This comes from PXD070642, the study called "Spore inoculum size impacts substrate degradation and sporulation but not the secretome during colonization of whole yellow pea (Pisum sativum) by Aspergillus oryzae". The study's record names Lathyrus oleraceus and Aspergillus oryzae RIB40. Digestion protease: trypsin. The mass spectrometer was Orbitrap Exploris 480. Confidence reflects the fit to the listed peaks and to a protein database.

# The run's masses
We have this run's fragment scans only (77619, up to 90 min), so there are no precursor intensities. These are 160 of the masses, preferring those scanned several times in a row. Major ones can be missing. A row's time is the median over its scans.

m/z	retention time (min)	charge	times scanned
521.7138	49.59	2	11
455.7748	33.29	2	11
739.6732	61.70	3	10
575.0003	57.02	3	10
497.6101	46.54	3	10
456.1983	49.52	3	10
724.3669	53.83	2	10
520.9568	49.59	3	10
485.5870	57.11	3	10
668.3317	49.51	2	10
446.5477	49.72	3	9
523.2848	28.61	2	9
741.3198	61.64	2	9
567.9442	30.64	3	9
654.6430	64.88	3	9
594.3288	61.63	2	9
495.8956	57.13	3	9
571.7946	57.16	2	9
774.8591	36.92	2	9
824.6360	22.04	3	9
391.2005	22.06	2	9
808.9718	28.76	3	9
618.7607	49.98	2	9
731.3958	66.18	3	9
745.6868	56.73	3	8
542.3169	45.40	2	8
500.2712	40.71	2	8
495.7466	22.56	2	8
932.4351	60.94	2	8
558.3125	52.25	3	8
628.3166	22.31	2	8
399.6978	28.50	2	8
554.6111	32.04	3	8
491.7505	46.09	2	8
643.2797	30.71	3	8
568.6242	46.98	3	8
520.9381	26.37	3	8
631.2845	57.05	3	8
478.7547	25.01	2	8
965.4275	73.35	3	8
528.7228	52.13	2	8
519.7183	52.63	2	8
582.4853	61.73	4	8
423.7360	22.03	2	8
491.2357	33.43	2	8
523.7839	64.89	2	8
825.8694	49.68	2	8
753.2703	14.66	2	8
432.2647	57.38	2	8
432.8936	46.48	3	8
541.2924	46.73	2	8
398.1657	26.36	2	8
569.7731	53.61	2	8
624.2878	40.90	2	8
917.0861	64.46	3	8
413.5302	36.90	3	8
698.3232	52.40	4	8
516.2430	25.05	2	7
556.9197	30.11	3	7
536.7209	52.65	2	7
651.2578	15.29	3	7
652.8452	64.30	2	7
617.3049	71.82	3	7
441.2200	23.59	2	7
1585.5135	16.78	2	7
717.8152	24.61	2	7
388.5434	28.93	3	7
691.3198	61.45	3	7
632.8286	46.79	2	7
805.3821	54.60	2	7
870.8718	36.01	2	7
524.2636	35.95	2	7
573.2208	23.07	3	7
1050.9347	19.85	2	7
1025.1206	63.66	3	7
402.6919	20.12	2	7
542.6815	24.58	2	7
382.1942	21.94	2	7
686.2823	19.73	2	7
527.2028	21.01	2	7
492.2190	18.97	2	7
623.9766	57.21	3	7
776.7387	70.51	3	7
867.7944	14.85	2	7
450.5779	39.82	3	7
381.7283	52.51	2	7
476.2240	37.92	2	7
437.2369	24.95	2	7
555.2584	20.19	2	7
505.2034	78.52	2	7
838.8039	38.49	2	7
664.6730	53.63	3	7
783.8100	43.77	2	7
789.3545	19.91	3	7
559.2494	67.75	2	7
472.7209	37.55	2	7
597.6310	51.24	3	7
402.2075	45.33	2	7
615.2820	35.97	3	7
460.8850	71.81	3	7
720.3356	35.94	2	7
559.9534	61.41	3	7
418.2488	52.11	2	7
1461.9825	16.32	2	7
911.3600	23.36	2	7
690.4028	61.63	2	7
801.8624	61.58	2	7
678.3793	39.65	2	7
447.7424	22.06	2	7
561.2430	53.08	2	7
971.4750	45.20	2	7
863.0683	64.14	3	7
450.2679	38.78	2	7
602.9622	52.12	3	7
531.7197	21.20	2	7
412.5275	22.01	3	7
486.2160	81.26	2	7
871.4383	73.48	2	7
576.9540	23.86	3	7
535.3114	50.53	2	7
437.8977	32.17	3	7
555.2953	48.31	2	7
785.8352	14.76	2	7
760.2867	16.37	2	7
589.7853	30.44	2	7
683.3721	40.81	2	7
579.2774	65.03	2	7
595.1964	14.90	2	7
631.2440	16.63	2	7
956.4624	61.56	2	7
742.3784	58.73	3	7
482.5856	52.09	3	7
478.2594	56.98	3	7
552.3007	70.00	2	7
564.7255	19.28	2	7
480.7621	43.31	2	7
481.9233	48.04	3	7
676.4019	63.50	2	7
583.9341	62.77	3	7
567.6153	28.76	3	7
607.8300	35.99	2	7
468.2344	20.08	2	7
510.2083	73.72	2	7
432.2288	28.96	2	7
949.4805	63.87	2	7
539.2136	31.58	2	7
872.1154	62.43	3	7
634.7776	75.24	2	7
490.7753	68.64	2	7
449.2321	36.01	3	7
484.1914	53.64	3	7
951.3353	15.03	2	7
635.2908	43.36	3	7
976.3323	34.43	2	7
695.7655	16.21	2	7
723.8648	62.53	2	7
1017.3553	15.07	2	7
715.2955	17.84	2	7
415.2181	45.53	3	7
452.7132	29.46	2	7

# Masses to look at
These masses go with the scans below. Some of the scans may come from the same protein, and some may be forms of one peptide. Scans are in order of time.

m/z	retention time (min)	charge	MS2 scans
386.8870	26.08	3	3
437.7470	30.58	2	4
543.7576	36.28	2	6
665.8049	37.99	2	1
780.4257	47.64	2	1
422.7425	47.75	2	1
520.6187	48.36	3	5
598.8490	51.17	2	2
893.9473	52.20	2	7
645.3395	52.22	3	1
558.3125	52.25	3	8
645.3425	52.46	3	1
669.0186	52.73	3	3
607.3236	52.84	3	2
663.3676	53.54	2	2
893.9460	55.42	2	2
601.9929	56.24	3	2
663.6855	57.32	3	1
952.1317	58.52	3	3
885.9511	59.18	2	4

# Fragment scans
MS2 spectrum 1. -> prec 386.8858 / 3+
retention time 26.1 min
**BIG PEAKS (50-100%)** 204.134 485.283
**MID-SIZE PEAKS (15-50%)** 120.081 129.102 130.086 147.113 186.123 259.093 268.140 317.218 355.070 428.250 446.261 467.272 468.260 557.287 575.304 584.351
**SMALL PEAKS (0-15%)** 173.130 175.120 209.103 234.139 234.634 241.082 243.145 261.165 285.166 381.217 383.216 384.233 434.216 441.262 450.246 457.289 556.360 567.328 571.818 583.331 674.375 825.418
Ion assignments: y1-H2O = 129.10; y1-NH3 = 130.09; y1 = 147.11; y2-H2O = 186.12; y2 = 204.13; b4-H2O^2 = 234.14; b4-NH3^2 = 234.63; int(EE-H2O) = 241.08; b4^2 = 243.15; int(EE) = 259.09; b2-NH3 = 268.14; b2 = 285.17; y3 = 317.22; b3 = 384.23; y4-H2O = 428.25; y4 = 446.26; a4 = 457.29; b4-H2O = 467.27; b4-NH3 = 468.26; b4 = 485.28; a5 = 556.36; y5-H2O = 557.29; b5-NH3 = 567.33; y5 = 575.30; b5 = 584.35; y6 = 674.38
Likeliest peptide: QRVTVEEIGK [almost certain]
Protein: DNA, SC111 (AO090701000238, Q2U8Z1)

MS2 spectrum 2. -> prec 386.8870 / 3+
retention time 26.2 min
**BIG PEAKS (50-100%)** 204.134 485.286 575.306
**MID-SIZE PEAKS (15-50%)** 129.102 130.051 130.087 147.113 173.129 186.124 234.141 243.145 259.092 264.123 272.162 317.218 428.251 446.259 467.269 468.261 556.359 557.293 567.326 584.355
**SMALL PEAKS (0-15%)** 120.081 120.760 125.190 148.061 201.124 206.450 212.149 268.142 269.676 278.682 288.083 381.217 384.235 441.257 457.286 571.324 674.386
Same precursor as scan 1 and at about the same time. Shared peaks include scan 1's b4, b4^2, b5, y1, y2, y3, y4 and y5.
Ion assignments: y1-H2O = 129.10; y1-NH3 = 130.09; y1 = 147.11; int(VT-CO) = 173.13; y2-H2O = 186.12; int(VT) = 201.12; y2 = 204.13; b4-H2O^2 = 234.14; b4^2 = 243.15; int(EE) = 259.09; b2-NH3 = 268.14; y3 = 317.22; prec-NH3^3 = 381.22; b3 = 384.24; y4-H2O = 428.25; y4 = 446.26; a4 = 457.29; b4-H2O = 467.27; b4-NH3 = 468.26; b4 = 485.29; a5 = 556.36; y5-H2O = 557.29; b5-NH3 = 567.33; y5 = 575.31; b5 = 584.36
Likeliest peptide: QRVTVEEIGK [almost certain]
Protein: DNA, SC111 (AO090701000238, Q2U8Z1)

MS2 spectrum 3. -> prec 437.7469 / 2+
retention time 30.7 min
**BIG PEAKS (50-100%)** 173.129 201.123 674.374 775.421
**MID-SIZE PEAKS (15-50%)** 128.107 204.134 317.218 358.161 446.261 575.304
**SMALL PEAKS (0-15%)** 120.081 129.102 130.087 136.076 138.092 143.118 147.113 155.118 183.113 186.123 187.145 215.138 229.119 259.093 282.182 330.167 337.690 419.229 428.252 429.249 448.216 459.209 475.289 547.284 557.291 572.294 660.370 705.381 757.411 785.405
Compared with scan 1, this peptide measures about 284.16 Da lighter. Recurring here: that scan's y1, y2, y3, y4, y5 and y6. Shifted by that mass: scan 1's b4 to 201.12 (b2 here).
Ion assignments: y1-H2O = 129.10; y1-NH3 = 130.09; y1 = 147.11; a2 = 173.13; b2-H2O = 183.11; y2-H2O = 186.12; b2 = 201.12; y2 = 204.13; int(VE) = 229.12; int(EE) = 259.09; b3-H2O = 282.18; y3 = 317.22; int(TVE) = 330.17; y6^2 = 337.69; int(VEE) = 358.16; y4-H2O = 428.25; y4 = 446.26; int(TVEE) = 459.21; y5-H2O = 557.29; y5 = 575.30; y6 = 674.37; y7-H2O = 757.41; y7 = 775.42
Likeliest peptide: VTVEEIGK [almost certain]
Protein: DNA, SC111 (AO090701000238, Q2U8Z1)

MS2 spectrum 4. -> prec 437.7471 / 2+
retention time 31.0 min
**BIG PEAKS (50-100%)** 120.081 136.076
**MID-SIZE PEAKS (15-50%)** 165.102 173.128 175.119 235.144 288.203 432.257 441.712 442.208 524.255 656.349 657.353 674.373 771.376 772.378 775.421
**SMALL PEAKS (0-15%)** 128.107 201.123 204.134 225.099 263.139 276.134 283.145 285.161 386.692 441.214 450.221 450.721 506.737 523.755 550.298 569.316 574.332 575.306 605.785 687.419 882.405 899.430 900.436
The same precursor as scan 3 and at about the same time. Shared peaks include that scan's b2, y2, y5, y6 and y7.
Ion assignments: a2 = 173.13; b2 = 201.12; y2 = 204.13; y5 = 575.31; y6-NH3 = 657.35; y6 = 674.37; y7 = 775.42
Likeliest peptide: VTVEEIGK [almost certain]
Protein: DNA, SC111 (AO090701000238, Q2U8Z1)
Likely interfering peptide: VYFQDSHGSIR (3+), giving y1 = 175.12; b2 = 263.14; y2 = 288.20; y4 = 432.26; y5 = 569.32; y6 = 656.35; y7 = 771.38; y8 = 899.43

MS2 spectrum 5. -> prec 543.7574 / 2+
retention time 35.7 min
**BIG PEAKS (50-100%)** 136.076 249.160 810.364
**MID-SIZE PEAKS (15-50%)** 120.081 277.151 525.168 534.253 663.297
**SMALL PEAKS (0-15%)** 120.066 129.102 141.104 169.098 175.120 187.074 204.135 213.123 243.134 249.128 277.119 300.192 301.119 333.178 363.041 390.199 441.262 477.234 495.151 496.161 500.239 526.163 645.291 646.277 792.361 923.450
Ion assignments: Imm-F = 120.08; y1-H2O = 129.10; Imm-Y = 136.08; y2 = 204.14; a2 = 249.16; int(FE) = 277.12; y3 = 333.18; y4 = 390.20; y5 = 477.23; y6 = 534.25; y7-H2O = 645.29; y7 = 663.30; y8-H2O = 792.36; y8 = 810.36; y9 = 923.45
Likeliest peptide: YIFEGSGEGK [almost certain]
Protein: DNA, SC111 (AO090701000238, Q2U8Z1)

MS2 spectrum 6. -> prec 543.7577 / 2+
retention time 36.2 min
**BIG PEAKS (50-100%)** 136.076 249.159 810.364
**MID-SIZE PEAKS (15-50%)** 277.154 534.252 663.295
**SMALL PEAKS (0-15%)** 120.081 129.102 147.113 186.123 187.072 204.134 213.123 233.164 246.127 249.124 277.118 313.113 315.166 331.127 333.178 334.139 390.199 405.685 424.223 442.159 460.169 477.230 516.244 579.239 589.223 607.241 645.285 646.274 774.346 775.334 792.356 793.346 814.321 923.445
The same precursor as scan 5 and at about the same time. The peaks in common include that scan's y2, y3, y4, y5, y6, y7, y8 and y9.
Ion assignments: Imm-F = 120.08; y1-H2O = 129.10; Imm-Y = 136.08; y1 = 147.11; y2-H2O = 186.12; int(EG) = 187.07; y2 = 204.13; int(FE-CO) = 249.12; a2 = 249.16; int(FE) = 277.12; b2 = 277.15; y3-H2O = 315.17; int(EGSG) = 331.13; y3 = 333.18; int(FEG) = 334.14; y4 = 390.20; y8^2 = 405.69; b3 = 424.22; y5 = 477.23; y6-H2O = 516.24; y6 = 534.25; y7-H2O = 645.29; y7-NH3 = 646.27; y7 = 663.30; y8-H2O = 792.36; y8 = 810.36; y9 = 923.45
Likeliest peptide: YIFEGSGEGK [almost certain]
Protein: DNA, SC111 (AO090701000238, Q2U8Z1)

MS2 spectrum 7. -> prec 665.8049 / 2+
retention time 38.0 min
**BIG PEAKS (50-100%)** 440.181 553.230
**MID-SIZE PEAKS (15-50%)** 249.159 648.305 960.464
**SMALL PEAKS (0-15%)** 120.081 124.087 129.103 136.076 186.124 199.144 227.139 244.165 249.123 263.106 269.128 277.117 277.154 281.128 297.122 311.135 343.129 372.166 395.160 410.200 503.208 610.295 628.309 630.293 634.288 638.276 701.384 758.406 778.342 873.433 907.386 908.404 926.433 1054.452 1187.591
Relative to scan 6, the neutral mass is about 244.09 Da heavier. Recurring here: scan 6's b2. Moved by the same mass: scan 6's y4 to 634.29 (y6 here), y6 to 778.34 (y8 here), y7 to 907.39 (y9 here), y8 to 1054.45 (y10 here).
Ion assignments: Imm-F = 120.08; Imm-Y = 136.08; a2 = 249.16; y2 = 263.11; b2 = 277.15; b5 = 610.30; y6 = 634.29; y8 = 778.34; y9 = 907.39; y10 = 1054.45
Likeliest peptide: YIFEGSGEGKPM(+15.99) [more likely than not]; alternatively YIFEGSGEGKP(+15.99)M [less likely]
Protein: DNA, SC111 (AO090701000238, Q2U8Z1)

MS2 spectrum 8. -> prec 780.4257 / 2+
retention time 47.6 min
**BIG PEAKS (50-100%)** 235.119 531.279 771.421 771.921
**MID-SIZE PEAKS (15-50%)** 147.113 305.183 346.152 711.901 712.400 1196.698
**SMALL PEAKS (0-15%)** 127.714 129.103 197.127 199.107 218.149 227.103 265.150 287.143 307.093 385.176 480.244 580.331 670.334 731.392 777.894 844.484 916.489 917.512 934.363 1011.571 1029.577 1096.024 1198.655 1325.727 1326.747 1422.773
Ion assignments: y1-H2O = 129.10; y1 = 147.11; int(PV) = 197.13; int(PE-CO) = 199.11; y2 = 218.15; int(PE) = 227.10; b2 = 235.12; y3 = 305.18; b3-H2O = 346.15; int(PESA) = 385.18; int(PEGPV) = 480.24; y5 = 531.28; y14^2 = 711.90; y14^2 isotope = 712.40; y7 = 731.39; prec-H2O^2 = 771.42; prec-NH3^2 = 771.92; y8 = 844.48; b9 = 916.49; b10-H2O = 1011.57; b10 = 1029.58; y12 = 1196.70; y13 = 1325.73; y14 = 1422.77
Likeliest peptide: HPEGPVVISIPESAK [almost certain]
Protein: DNA, SC111 (AO090701000238, Q2U8Z1)

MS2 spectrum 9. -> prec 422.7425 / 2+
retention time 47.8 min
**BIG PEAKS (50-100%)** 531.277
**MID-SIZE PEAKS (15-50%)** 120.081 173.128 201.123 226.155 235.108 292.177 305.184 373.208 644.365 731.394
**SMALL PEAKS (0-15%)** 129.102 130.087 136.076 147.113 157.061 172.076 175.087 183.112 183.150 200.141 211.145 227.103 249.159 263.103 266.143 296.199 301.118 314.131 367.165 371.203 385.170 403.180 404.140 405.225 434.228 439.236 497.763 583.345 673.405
Relative to scan 8, this peptide measures about 715.37 Da lighter. Recurring here: scan 8's y1, y3, y5 and y7. Moved by the same mass: scan 8's b9 to 201.12 (b2 here).
Ion assignments: y1-H2O = 129.10; y1-NH3 = 130.09; y1 = 147.11; a2 = 173.13; b2-H2O = 183.11; int(IP-CO) = 183.15; y2-H2O = 200.14; b2 = 201.12; int(IP) = 211.15; int(PE) = 227.10; y5^2 = 266.14; b3-H2O = 296.20; y3 = 305.18; int(PESA) = 385.17; y4 = 434.23; y5 = 531.28; y6 = 644.37; y7 = 731.39
Likeliest peptide: ISIPESAK [almost certain]
Protein: DNA, SC111 (AO090701000238, Q2U8Z1)

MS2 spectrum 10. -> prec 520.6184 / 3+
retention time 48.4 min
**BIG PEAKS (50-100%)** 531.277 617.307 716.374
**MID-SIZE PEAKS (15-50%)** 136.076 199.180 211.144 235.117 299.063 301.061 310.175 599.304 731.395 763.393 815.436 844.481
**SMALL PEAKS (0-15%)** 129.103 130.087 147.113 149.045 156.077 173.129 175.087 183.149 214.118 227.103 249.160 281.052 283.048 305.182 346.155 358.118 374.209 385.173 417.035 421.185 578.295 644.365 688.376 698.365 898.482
Same neutral mass as scan 8, in a different charge state. Shared peaks include scan 8's b2, y1, y3, y5, y7 and y8.
Ion assignments: y1-H2O = 129.10; y1-NH3 = 130.09; y1 = 147.11; int(IP-CO) = 183.15; int(IP) = 211.14; int(PE) = 227.10; b2 = 235.12; y3 = 305.18; b3-H2O = 346.16; int(PESA) = 385.17; b4 = 421.19; y5 = 531.28; b6 = 617.31; y6 = 644.37; a7 = 688.38; b7-H2O = 698.37; b7 = 716.37; y7 = 731.40; y8 = 844.48; b9-H2O = 898.48
Likeliest peptide: HPEGPVVISIPESAK [almost certain]
Protein: DNA, SC111 (AO090701000238, Q2U8Z1)

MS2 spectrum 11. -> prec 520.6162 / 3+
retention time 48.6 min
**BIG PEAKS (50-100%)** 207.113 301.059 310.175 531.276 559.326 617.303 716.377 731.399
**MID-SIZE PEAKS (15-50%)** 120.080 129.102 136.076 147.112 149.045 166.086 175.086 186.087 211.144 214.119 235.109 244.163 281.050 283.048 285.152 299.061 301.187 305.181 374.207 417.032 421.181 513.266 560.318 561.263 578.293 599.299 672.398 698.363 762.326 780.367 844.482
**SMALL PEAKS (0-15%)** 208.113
The same precursor as scan 10 and at about the same time. The peaks in common include scan 10's b4, b6, b7, y1, y3, y5, y7 and y8.
Ion assignments: y1-H2O = 129.10; y1 = 147.11; y3 = 305.18; b4 = 421.18; y5-H2O = 513.27; y5 = 531.28; b6-H2O = 599.30; b6 = 617.30; b7-H2O = 698.36; b7 = 716.38; y7 = 731.40; y8 = 844.48
Likeliest peptide: HPEGPVVISIPESAK [almost certain]
Protein: DNA, SC111 (AO090701000238, Q2U8Z1)

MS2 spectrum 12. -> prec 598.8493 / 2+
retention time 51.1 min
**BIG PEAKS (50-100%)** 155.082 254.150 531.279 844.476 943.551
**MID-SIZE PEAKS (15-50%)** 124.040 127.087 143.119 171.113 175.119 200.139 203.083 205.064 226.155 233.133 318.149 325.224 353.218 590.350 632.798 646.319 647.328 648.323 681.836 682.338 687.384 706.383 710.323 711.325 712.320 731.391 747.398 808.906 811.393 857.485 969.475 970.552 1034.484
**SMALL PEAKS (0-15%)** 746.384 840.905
Compared with scan 11, this peptide measures about 363.14 Da lighter. Recurring here: scan 11's y5, y7 and y8.
Ion assignments: a2 = 127.09; b2 = 155.08; y2-H2O = 200.14; a3 = 226.16; b3 = 254.15; a4 = 325.22; b4 = 353.22; y5 = 531.28; y7 = 731.39; y8 = 844.48; y9 = 943.55
Likeliest peptide: GPVVISIPESAK [highly likely]
Protein: DNA, SC111 (AO090701000238, Q2U8Z1)

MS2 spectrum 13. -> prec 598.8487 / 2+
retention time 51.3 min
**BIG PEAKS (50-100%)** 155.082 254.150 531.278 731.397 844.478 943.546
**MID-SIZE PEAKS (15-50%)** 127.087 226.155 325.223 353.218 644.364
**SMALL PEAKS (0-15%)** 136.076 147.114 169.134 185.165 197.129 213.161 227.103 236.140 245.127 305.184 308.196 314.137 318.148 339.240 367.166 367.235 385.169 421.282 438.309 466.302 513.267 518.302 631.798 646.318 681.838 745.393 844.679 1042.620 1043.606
The same precursor as scan 12 and at about the same time. Shared peaks include scan 12's b2, b3, b4, y5, y7, y8 and y9.
Ion assignments: a2 = 127.09; y1 = 147.11; b2 = 155.08; int(PV-CO) = 169.13; int(VI-CO) = 185.17; int(PV) = 197.13; int(VI) = 213.16; a3 = 226.16; int(PE) = 227.10; b3-H2O = 236.14; b3 = 254.15; y3 = 305.18; int(PES) = 314.14; a4 = 325.22; b4 = 353.22; int(PESA) = 385.17; a5 = 438.31; b5 = 466.30; y5-H2O = 513.27; y5 = 531.28; y6 = 644.36; y7 = 731.40; y8 = 844.48; y9 = 943.55; y10 = 1042.62
Likeliest peptide: GPVVISIPESAK [almost certain]
Protein: DNA, SC111 (AO090701000238, Q2U8Z1)

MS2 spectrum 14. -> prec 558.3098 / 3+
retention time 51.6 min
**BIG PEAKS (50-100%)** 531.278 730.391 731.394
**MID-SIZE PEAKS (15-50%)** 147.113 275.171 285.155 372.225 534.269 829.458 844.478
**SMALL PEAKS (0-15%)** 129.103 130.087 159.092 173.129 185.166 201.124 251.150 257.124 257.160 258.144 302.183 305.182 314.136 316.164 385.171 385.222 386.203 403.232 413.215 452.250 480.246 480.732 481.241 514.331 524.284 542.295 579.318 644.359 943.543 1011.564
Relative to scan 8, this peptide measures about 113.07 Da heavier. The peaks in common include that scan's y1, y3, y5, y7 and y8.
Ion assignments: y1-H2O = 129.10; y1-NH3 = 130.09; y1 = 147.11; y2-NH3 = 201.12; b2 = 251.15; y3 = 305.18; int(PES) = 314.14; b6^2 = 316.16; int(PESA) = 385.17; int(PEGPV) = 480.25; y5 = 531.28; b5 = 534.27; int(PEGPVV) = 579.32; y6 = 644.36; b7 = 730.39; y7 = 731.39; b8 = 829.46; y8 = 844.48; y9 = 943.54; b10-H2O = 1011.56
Likeliest peptide: IHPEGPVVISIPESAK [almost certain]
Protein: DNA, SC111 (AO090701000238, Q2U8Z1)

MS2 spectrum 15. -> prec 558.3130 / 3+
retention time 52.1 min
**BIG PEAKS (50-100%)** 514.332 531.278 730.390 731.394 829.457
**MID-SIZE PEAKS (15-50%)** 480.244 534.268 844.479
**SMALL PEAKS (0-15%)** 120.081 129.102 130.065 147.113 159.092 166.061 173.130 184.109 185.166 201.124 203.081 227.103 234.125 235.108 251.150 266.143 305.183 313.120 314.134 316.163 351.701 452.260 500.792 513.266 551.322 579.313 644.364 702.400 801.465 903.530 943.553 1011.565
Same precursor as scan 14 and at about the same time. Recurring here: scan 14's b8, y1, y3, y5, y6, y7, y8 and y9.
Ion assignments: y1-H2O = 129.10; y1 = 147.11; y2-NH3 = 201.12; int(PE) = 227.10; b2 = 251.15; y5^2 = 266.14; y3 = 305.18; int(PES) = 314.13; b6^2 = 316.16; int(PEGPV) = 480.24; y5-H2O = 513.27; y5 = 531.28; b5 = 534.27; int(PEGPVV) = 579.31; y6 = 644.36; b7 = 730.39; y7 = 731.39; a8 = 801.47; b8 = 829.46; y8 = 844.48; y9 = 943.55; b10-H2O = 1011.57
Likeliest peptide: IHPEGPVVISIPESAK [almost certain]
Protein: DNA, SC111 (AO090701000238, Q2U8Z1)

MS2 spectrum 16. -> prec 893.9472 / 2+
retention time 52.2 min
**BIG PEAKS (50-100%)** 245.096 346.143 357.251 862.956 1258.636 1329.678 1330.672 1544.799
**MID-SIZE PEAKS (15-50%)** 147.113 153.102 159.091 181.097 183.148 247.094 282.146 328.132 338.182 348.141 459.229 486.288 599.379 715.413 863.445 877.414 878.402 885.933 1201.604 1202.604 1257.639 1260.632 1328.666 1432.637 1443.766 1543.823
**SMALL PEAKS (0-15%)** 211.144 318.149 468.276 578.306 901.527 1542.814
Ion assignments: y1 = 147.11; b2-CH4SO = 181.10; b2 = 245.10; b3-CH4SO = 282.15; a3 = 318.15; b3-H2O = 328.13; b3 = 346.14; y3 = 357.25; b4 = 459.23; y4-H2O = 468.28; y4 = 486.29; y5 = 599.38; y12 = 1257.64; y13 = 1328.67; y15 = 1542.81; y15 isotope = 1543.82
Likeliest peptide: PM(+15.99)TLAGGNESVDLEPIK [highly likely]
Protein: DNA, SC111 (AO090701000238, Q2U8Z1)

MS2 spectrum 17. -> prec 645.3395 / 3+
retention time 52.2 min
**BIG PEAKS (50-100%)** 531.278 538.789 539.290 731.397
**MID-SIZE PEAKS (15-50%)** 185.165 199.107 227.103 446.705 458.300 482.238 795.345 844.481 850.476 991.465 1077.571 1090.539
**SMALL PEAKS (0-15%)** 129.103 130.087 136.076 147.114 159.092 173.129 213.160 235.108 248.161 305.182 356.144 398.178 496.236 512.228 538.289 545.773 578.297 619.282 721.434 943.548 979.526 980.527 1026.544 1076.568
Against scan 15, the neutral mass is about 261.08 Da heavier. Recurring here: scan 15's y1, y3, y5, y7, y8 and y9. Shifted by that mass, divided by the ion's charge: scan 15's b2 to 512.23 (b4 here), b5 to 795.35 (b7 here), b6^2 to 446.71 (b8^2 here), b7 to 991.47 (b9 here), b8 to 1090.54 (b10 here).
Ion assignments: y1-H2O = 129.10; y1-NH3 = 130.09; y1 = 147.11; int(VI-CO) = 185.17; int(PE-CO) = 199.11; int(VI) = 213.16; int(PE) = 227.10; y3 = 305.18; b7^2 = 398.18; b8^2 = 446.71; b9^2 = 496.24; b4 = 512.23; y5 = 531.28; b10^2 = 545.77; y7 = 731.40; b7 = 795.35; y8 = 844.48; y9 = 943.55; b9 = 991.47; b10-CH4SO = 1026.54; b10 = 1090.54
Likeliest peptide: NM(+15.99)IHPEGPVVISIPESAK [highly likely]
Protein: DNA, SC111 (AO090701000238, Q2U8Z1)

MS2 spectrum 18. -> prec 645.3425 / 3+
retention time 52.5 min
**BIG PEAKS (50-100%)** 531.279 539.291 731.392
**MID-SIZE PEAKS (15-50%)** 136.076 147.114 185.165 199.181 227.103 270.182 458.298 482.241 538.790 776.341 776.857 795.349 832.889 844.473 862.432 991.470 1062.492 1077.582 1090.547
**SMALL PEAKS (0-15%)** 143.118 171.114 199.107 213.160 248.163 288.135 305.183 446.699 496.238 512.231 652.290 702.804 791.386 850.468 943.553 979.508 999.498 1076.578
The same precursor as scan 17 and at about the same time. The peaks in common include that scan's b9^2, b10, y1, y3, y5, y7, y8 and y9.
Ion assignments: y1 = 147.11; y3 = 305.18; b8^2 = 446.70; b9^2 = 496.24; b4 = 512.23; y5 = 531.28; y7 = 731.39; b7 = 795.35; y8 = 844.47; y9 = 943.55; b9 = 991.47; b10 = 1090.55
Likeliest peptide: NM(+15.99)IHPEGPVVISIPESAK [highly likely]
Protein: DNA, SC111 (AO090701000238, Q2U8Z1)

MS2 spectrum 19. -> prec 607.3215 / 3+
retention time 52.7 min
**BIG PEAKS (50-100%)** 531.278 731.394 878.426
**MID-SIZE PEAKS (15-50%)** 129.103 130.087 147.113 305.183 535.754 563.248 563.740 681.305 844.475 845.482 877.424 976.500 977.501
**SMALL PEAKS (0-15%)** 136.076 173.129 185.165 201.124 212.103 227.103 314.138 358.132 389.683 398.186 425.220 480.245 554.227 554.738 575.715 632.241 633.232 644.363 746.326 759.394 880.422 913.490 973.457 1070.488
Compared with scan 17, this peptide measures about 114.05 Da lighter. Recurring here: that scan's y1, y3, y5, y7 and y8. Shifted by that mass, divided by the ion's charge: scan 17's b7 to 681.31 (b6 here), b8^2 to 389.68 (b7^2 here), b9 to 877.42 (b8 here), b10 to 976.50 (b9 here).
Ion assignments: y1-H2O = 129.10; y1-NH3 = 130.09; y1 = 147.11; y2-NH3 = 201.12; int(PE) = 227.10; y3 = 305.18; int(PES) = 314.14; b7^2 = 389.68; b3 = 398.19; int(PEGPV) = 480.25; y5 = 531.28; y6 = 644.36; b6 = 681.31; y7 = 731.39; y8 = 844.48; b8 = 877.42; b9 = 976.50
Likeliest peptide: M(+15.99)IHPEGPVVISIPESAK [highly likely]; alternatively MIH(+15.99)PEGPVVISIPESAK [less likely]
Protein: DNA, SC111 (AO090701000238, Q2U8Z1)

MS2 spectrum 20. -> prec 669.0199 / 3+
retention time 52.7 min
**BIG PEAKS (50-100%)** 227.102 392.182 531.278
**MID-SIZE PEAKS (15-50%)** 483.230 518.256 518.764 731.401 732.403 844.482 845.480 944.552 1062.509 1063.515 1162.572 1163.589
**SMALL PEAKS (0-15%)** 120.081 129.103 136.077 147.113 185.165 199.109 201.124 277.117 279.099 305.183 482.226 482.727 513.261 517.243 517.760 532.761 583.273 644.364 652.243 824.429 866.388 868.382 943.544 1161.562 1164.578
Relative to scan 18, this peptide measures about 71.03 Da heavier. The peaks in common include scan 18's y1, y3, y5, y7, y8 and y9. Moved by the same mass, divided by the ion's charge: that scan's b4 to 583.27 (b5 here), b7 to 866.39 (b8 here), b8^2 to 482.23 (b9^2 here), b9 to 1062.51 (b10 here), b10 to 1161.56 (b11 here).
Ion assignments: y1-H2O = 129.10; y1 = 147.11; y2-NH3 = 201.12; y3 = 305.18; b9^2 = 482.23; y5 = 531.28; b5 = 583.27; y6 = 644.36; y7 = 731.40; y8 = 844.48; b8 = 866.39; y9 = 943.54; b10 = 1062.51; b11 = 1161.56
Likeliest peptide: ANM(+15.99)IHPEGPVVISIPESAK [almost certain]
Protein: DNA, SC111 (AO090701000238, Q2U8Z1)

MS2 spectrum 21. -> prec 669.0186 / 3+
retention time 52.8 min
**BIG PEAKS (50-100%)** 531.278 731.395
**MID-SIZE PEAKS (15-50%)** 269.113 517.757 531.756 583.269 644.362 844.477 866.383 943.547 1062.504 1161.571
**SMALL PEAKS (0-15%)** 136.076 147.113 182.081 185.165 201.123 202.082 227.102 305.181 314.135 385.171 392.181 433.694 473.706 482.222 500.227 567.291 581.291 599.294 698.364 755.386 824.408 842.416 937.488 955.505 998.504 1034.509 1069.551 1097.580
The same precursor as scan 20 and at about the same time. Recurring here: that scan's b11, y1, y3, y5, y6, y7, y8 and y9.
Ion assignments: y1 = 147.11; y2-NH3 = 201.12; int(PE) = 227.10; y3 = 305.18; int(PES) = 314.14; int(PESA) = 385.17; b8^2 = 433.69; b9-NH3^2 = 473.71; b9^2 = 482.22; y5 = 531.28; b10^2 = 531.76; b11^2 = 581.29; b5 = 583.27; y6 = 644.36; y7 = 731.40; y8 = 844.48; b8 = 866.38; y9 = 943.55; b10-CH4SO = 998.50; a10 = 1034.51; b10 = 1062.50; b11-CH4SO = 1097.58; b11 = 1161.57
Likeliest peptide: ANM(+15.99)IHPEGPVVISIPESAK [almost certain]
Protein: DNA, SC111 (AO090701000238, Q2U8Z1)

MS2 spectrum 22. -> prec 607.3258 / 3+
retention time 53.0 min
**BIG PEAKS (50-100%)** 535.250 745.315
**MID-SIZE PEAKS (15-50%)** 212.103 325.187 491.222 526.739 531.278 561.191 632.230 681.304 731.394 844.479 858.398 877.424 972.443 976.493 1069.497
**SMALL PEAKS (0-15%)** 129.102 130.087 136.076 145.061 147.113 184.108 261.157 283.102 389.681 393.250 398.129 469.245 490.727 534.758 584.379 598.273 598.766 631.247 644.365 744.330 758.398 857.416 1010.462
Same precursor as scan 19 and at about the same time. Shared peaks include scan 19's b7^2, b8, b9, y1, y5, y6, y7 and y8.
Ion assignments: y1-H2O = 129.10; y1-NH3 = 130.09; y1 = 147.11; b7^2 = 389.68; y5 = 531.28; y6 = 644.37; b6 = 681.30; y7 = 731.39; b14^2 = 758.40; y8 = 844.48; b8 = 877.42; b9 = 976.49
Likeliest peptide: M(+15.99)IHPEGPVVISIPESAK [more likely than not]; alternatively MIH(+15.99)PEGPVVISIPESAK [less likely]; alternatively MIHP(+15.99)EGPVVISIPESAK [less likely]
Protein: DNA, SC111 (AO090701000238, Q2U8Z1)

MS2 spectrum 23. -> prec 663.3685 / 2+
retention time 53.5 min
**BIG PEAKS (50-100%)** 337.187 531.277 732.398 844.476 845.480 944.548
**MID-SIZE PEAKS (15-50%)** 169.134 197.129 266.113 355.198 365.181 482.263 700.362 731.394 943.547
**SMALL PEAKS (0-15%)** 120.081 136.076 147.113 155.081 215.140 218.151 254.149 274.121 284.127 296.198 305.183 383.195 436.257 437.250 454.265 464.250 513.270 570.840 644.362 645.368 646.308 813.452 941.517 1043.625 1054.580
Against scan 12, this peptide measures about 129.04 Da heavier. Recurring here: scan 12's y5, y7, y8 and y9. Moved by the same mass: that scan's b2 to 284.13 (b3 here), b3 to 383.20 (b4 here), b4 to 482.26 (b5 here).
Ion assignments: y1 = 147.11; y2 = 218.15; int(GPV) = 254.15; b3-H2O = 266.11; b3 = 284.13; int(PVV) = 296.20; y3 = 305.18; a4 = 355.20; b4-H2O = 365.18; b4 = 383.20; a5 = 454.27; b5-H2O = 464.25; b5 = 482.26; y5-H2O = 513.27; y5 = 531.28; y6 = 644.36; y7 = 731.39; y8 = 844.48; y9 = 943.55
Likeliest peptide: EGPVVISIPESAK [almost certain]
Protein: DNA, SC111 (AO090701000238, Q2U8Z1)

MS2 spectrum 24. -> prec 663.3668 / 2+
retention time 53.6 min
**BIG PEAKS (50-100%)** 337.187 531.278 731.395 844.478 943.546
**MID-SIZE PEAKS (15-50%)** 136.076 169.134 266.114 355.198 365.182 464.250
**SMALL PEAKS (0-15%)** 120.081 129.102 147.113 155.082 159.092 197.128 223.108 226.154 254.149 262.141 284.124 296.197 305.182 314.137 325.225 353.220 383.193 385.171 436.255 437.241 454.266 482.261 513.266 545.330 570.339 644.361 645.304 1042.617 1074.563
The same precursor as scan 23 and at about the same time. The peaks in common include scan 23's b5, y1, y3, y5, y6, y7, y8 and y9.
Ion assignments: y1-H2O = 129.10; y1 = 147.11; int(GP) = 155.08; int(PV-CO) = 169.13; int(PV) = 197.13; int(GPV) = 254.15; b3-H2O = 266.11; b3 = 284.12; int(PVV) = 296.20; y3 = 305.18; int(PES) = 314.14; int(GPVV) = 353.22; a4 = 355.20; b4-H2O = 365.18; b4 = 383.19; int(PESA) = 385.17; a5 = 454.27; b5-H2O = 464.25; b5 = 482.26; y5-H2O = 513.27; y5 = 531.28; y11^2 = 570.34; y6 = 644.36; y7 = 731.40; y8 = 844.48; y9 = 943.55; y10 = 1042.62
Likeliest peptide: EGPVVISIPESAK [almost certain]
Protein: DNA, SC111 (AO090701000238, Q2U8Z1)

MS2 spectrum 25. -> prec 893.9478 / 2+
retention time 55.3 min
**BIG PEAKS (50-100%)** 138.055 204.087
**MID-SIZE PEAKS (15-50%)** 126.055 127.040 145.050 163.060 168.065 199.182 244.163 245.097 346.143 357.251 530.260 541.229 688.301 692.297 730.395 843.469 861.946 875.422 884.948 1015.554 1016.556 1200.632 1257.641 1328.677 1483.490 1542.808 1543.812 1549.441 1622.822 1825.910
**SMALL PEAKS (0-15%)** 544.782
The same precursor as scan 16, but 3 min later. Shared peaks include that scan's b2, b3, y3, y12, y13 and y15.
Ion assignments: b2 = 245.10; b3 = 346.14; y3 = 357.25; prec-H2O^2 = 884.95; y12 = 1257.64; y13 = 1328.68; y15 = 1542.81; y15 isotope = 1543.81
Likeliest peptide: PM(+15.99)TLAGGNESVDLEPIK [highly likely]
Protein: DNA, SC111 (AO090701000238, Q2U8Z1)

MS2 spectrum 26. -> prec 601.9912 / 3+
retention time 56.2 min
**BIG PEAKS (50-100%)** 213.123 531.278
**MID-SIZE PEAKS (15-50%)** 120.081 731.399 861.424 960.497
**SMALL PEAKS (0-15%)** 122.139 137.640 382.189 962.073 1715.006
Compared with scan 19, the neutral mass is about 15.99 Da lighter. The peaks in common include scan 19's y5 and y7. Moved by the same mass: scan 19's b3 to 382.19, b8 to 861.42, b9 to 960.50.
Ion assignments: b3 = 382.19; y5 = 531.28; y7 = 731.40; b8 = 861.42; b9 = 960.50
Likeliest peptide: MIHPEGPVVISIPESAK [highly likely]
Protein: DNA, SC111 (AO090701000238, Q2U8Z1)

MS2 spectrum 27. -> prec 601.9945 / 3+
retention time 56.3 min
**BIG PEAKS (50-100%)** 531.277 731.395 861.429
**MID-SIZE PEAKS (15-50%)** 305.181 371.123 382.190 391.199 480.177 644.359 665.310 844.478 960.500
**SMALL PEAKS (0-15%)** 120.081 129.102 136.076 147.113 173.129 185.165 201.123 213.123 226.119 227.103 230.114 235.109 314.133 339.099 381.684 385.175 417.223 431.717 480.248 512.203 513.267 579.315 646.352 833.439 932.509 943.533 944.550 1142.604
Same precursor as scan 26 and at about the same time. Recurring here: scan 26's b3, b8, b9, y5 and y7.
Ion assignments: y1-H2O = 129.10; y1 = 147.11; y2-NH3 = 201.12; int(PE) = 227.10; y3 = 305.18; int(PES) = 314.13; b7^2 = 381.68; b3 = 382.19; int(PESA) = 385.18; int(PEGPV) = 480.25; y5-H2O = 513.27; y5 = 531.28; int(PEGPVV) = 579.32; y6 = 644.36; b6 = 665.31; y7 = 731.40; a8 = 833.44; y8 = 844.48; b8 = 861.43; y9 = 943.53; b9 = 960.50; b11-H2O = 1142.60
Likeliest peptide: MIHPEGPVVISIPESAK [almost certain]
Protein: DNA, SC111 (AO090701000238, Q2U8Z1)

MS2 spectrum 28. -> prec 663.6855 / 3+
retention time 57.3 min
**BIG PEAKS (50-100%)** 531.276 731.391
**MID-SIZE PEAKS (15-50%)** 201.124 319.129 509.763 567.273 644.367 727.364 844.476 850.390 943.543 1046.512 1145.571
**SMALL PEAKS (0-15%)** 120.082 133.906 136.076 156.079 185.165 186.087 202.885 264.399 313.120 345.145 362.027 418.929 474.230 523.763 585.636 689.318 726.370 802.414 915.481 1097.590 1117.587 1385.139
Relative to scan 21, the neutral mass is about 16.00 Da lighter. Recurring here: scan 21's y5, y6, y7, y8 and y9. Shifted by that mass, divided by the ion's charge: scan 21's b5 to 567.27, b8 to 850.39, b9^2 to 474.23, b10 to 1046.51, b10^2 to 523.76.
Ion assignments: b2 = 186.09; y2-NH3 = 201.12; b9^2 = 474.23; b10^2 = 523.76; y5 = 531.28; b5 = 567.27; y6 = 644.37; y7 = 731.39; y8 = 844.48; b8 = 850.39; y9 = 943.54; b10 = 1046.51; a11 = 1117.59; b11 = 1145.57
Likeliest peptide: ANMIHPEGPVVISIPESAK [almost certain]
Protein: DNA, SC111 (AO090701000238, Q2U8Z1)

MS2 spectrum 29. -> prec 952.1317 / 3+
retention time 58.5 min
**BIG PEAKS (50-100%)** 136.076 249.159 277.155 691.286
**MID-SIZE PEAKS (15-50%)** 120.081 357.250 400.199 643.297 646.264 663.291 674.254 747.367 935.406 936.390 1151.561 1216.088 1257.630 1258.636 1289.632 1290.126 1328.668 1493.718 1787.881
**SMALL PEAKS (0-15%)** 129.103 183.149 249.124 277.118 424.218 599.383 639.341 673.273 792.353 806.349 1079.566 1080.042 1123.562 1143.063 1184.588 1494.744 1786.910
Relative to scan 25, this peptide measures about 1067.49 Da heavier. Recurring here: scan 25's y3, y12 and y13.
Ion assignments: Imm-F = 120.08; y1-H2O = 129.10; Imm-Y = 136.08; int(FE-CO) = 249.12; a2 = 249.16; int(FE) = 277.12; b2 = 277.16; y3 = 357.25; b3 = 424.22; y5 = 599.38; y23-NH3^2 = 1143.06; y23^2 = 1151.56; y24^2 = 1216.09; y12 = 1257.63; y12 isotope = 1258.64; y25^2 = 1289.63; y25^2 isotope = 1290.13; y13 = 1328.67; y17 = 1786.91
Likeliest peptide: YIFEGSGEGKPM(+15.99)TLAGGNESVDLEPIK [highly likely]
Protein: DNA, SC111 (AO090701000238, Q2U8Z1)

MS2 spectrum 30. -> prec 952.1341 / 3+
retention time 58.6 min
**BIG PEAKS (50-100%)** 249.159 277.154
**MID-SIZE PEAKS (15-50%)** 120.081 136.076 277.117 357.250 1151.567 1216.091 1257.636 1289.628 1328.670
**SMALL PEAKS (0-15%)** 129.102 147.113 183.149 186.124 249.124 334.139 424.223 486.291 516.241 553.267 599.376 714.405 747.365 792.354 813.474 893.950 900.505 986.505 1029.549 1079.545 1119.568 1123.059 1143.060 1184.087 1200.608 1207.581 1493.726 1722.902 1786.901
The same precursor as scan 29 and at about the same time. The peaks in common include that scan's y3, y5, y12, y13, y17, y23^2, y24^2 and y25^2.
Ion assignments: Imm-F = 120.08; y1-H2O = 129.10; Imm-Y = 136.08; y1 = 147.11; int(GK) = 186.12; int(FE-CO) = 249.12; a2 = 249.16; int(FE) = 277.12; b2 = 277.15; int(FEG) = 334.14; y3 = 357.25; b3 = 424.22; y4 = 486.29; b4 = 553.27; y5 = 599.38; y6 = 714.41; y7 = 813.47; y17^2 = 893.95; y8 = 900.51; y19^2 = 986.51; y9 = 1029.55; y21^2 = 1079.55; y23-CH4SO^2 = 1119.57; y22^2 = 1123.06; y23-NH3^2 = 1143.06; y23^2 = 1151.57; y24-CH4SO^2 = 1184.09; y11 = 1200.61; y24-NH3^2 = 1207.58; y24^2 = 1216.09; y12 = 1257.64; y25^2 = 1289.63; y13 = 1328.67; y17-CH4SO = 1722.90; y17 = 1786.90
Likeliest peptide: YIFEGSGEGKPM(+15.99)TLAGGNESVDLEPIK [almost certain]
Protein: DNA, SC111 (AO090701000238, Q2U8Z1)

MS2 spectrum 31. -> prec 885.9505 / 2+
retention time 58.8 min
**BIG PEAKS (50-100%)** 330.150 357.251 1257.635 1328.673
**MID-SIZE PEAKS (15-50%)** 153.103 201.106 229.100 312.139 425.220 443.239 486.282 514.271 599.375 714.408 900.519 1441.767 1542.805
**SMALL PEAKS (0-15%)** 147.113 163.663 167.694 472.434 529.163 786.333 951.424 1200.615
Compared with scan 16, this peptide measures about 15.99 Da lighter. Shared peaks include that scan's y1, y3, y5, y12, y13 and y15. Moved by the same mass: scan 16's b2 to 229.10, b3 to 330.15, b4 to 443.24.
Ion assignments: y1 = 147.11; a2 = 201.11; b2 = 229.10; b3-H2O = 312.14; b3 = 330.15; y3 = 357.25; b4-H2O = 425.22; b4 = 443.24; b5 = 514.27; y5 = 599.38; y6 = 714.41; y11 = 1200.62; y12 = 1257.64; y13 = 1328.67; y14 = 1441.77; y15 = 1542.81
Likeliest peptide: PMTLAGGNESVDLEPIK [almost certain]
Protein: DNA, SC111 (AO090701000238, Q2U8Z1)

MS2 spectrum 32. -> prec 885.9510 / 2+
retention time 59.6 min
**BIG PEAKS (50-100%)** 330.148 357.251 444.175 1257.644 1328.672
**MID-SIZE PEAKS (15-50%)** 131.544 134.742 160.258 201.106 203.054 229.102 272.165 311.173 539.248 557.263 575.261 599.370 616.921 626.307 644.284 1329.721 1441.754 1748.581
The same precursor as scan 31. Recurring here: scan 31's b2, b3, y3, y5, y12, y13 and y14.
Ion assignments: a2 = 201.11; b2 = 229.10; b3 = 330.15; y3 = 357.25; y5 = 599.37; y12 = 1257.64; y13 = 1328.67; y14 = 1441.75
Likeliest peptide: PMTLAGGNESVDLEPIK [highly likely]
Protein: DNA, SC111 (AO090701000238, Q2U8Z1)

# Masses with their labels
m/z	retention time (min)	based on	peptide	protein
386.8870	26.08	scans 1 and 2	QRVTVEEIGK	DNA, SC111 (Q2U8Z1)
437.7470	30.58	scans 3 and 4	VTVEEIGK	DNA, SC111 (Q2U8Z1)
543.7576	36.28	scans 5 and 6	YIFEGSGEGK	DNA, SC111 (Q2U8Z1)
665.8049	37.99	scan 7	YIFEGSGEGKPM(+15.99) (site uncertain)	DNA, SC111 (Q2U8Z1)
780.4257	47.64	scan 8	HPEGPVVISIPESAK	DNA, SC111 (Q2U8Z1)
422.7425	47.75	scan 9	ISIPESAK	DNA, SC111 (Q2U8Z1)
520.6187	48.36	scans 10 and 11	HPEGPVVISIPESAK	DNA, SC111 (Q2U8Z1)
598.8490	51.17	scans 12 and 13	GPVVISIPESAK	DNA, SC111 (Q2U8Z1)
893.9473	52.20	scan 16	PM(+15.99)TLAGGNESVDLEPIK	DNA, SC111 (Q2U8Z1)
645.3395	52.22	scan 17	NM(+15.99)IHPEGPVVISIPESAK	DNA, SC111 (Q2U8Z1)
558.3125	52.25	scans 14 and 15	IHPEGPVVISIPESAK	DNA, SC111 (Q2U8Z1)
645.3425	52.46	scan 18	NM(+15.99)IHPEGPVVISIPESAK	DNA, SC111 (Q2U8Z1)
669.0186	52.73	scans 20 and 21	ANM(+15.99)IHPEGPVVISIPESAK	DNA, SC111 (Q2U8Z1)
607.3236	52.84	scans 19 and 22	M(+15.99)IHPEGPVVISIPESAK (site uncertain)	DNA, SC111 (Q2U8Z1)
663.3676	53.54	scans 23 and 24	EGPVVISIPESAK	DNA, SC111 (Q2U8Z1)
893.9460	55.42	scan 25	PM(+15.99)TLAGGNESVDLEPIK	DNA, SC111 (Q2U8Z1)
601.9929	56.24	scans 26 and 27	MIHPEGPVVISIPESAK	DNA, SC111 (Q2U8Z1)
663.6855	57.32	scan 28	ANMIHPEGPVVISIPESAK	DNA, SC111 (Q2U8Z1)
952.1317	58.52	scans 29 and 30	YIFEGSGEGKPM(+15.99)TLAGGNESVDLEPIK	DNA, SC111 (Q2U8Z1)
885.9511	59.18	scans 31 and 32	PMTLAGGNESVDLEPIK	DNA, SC111 (Q2U8Z1)

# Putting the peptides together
- Scans 1, 2, 3, 4, 5, 6, 7, 8, 9, 10, 11, 12, 13, 14, 15, 16, 17, 18, 19, 20, 21, 22, 23, 24, 25, 26, 27, 28, 29, 30, 31 and 32: 14 peptides of DNA, SC111 (AO090701000238, Q2U8Z1). These scans cover residues 5-23, 36-45 and 48-74 of its 144 residues.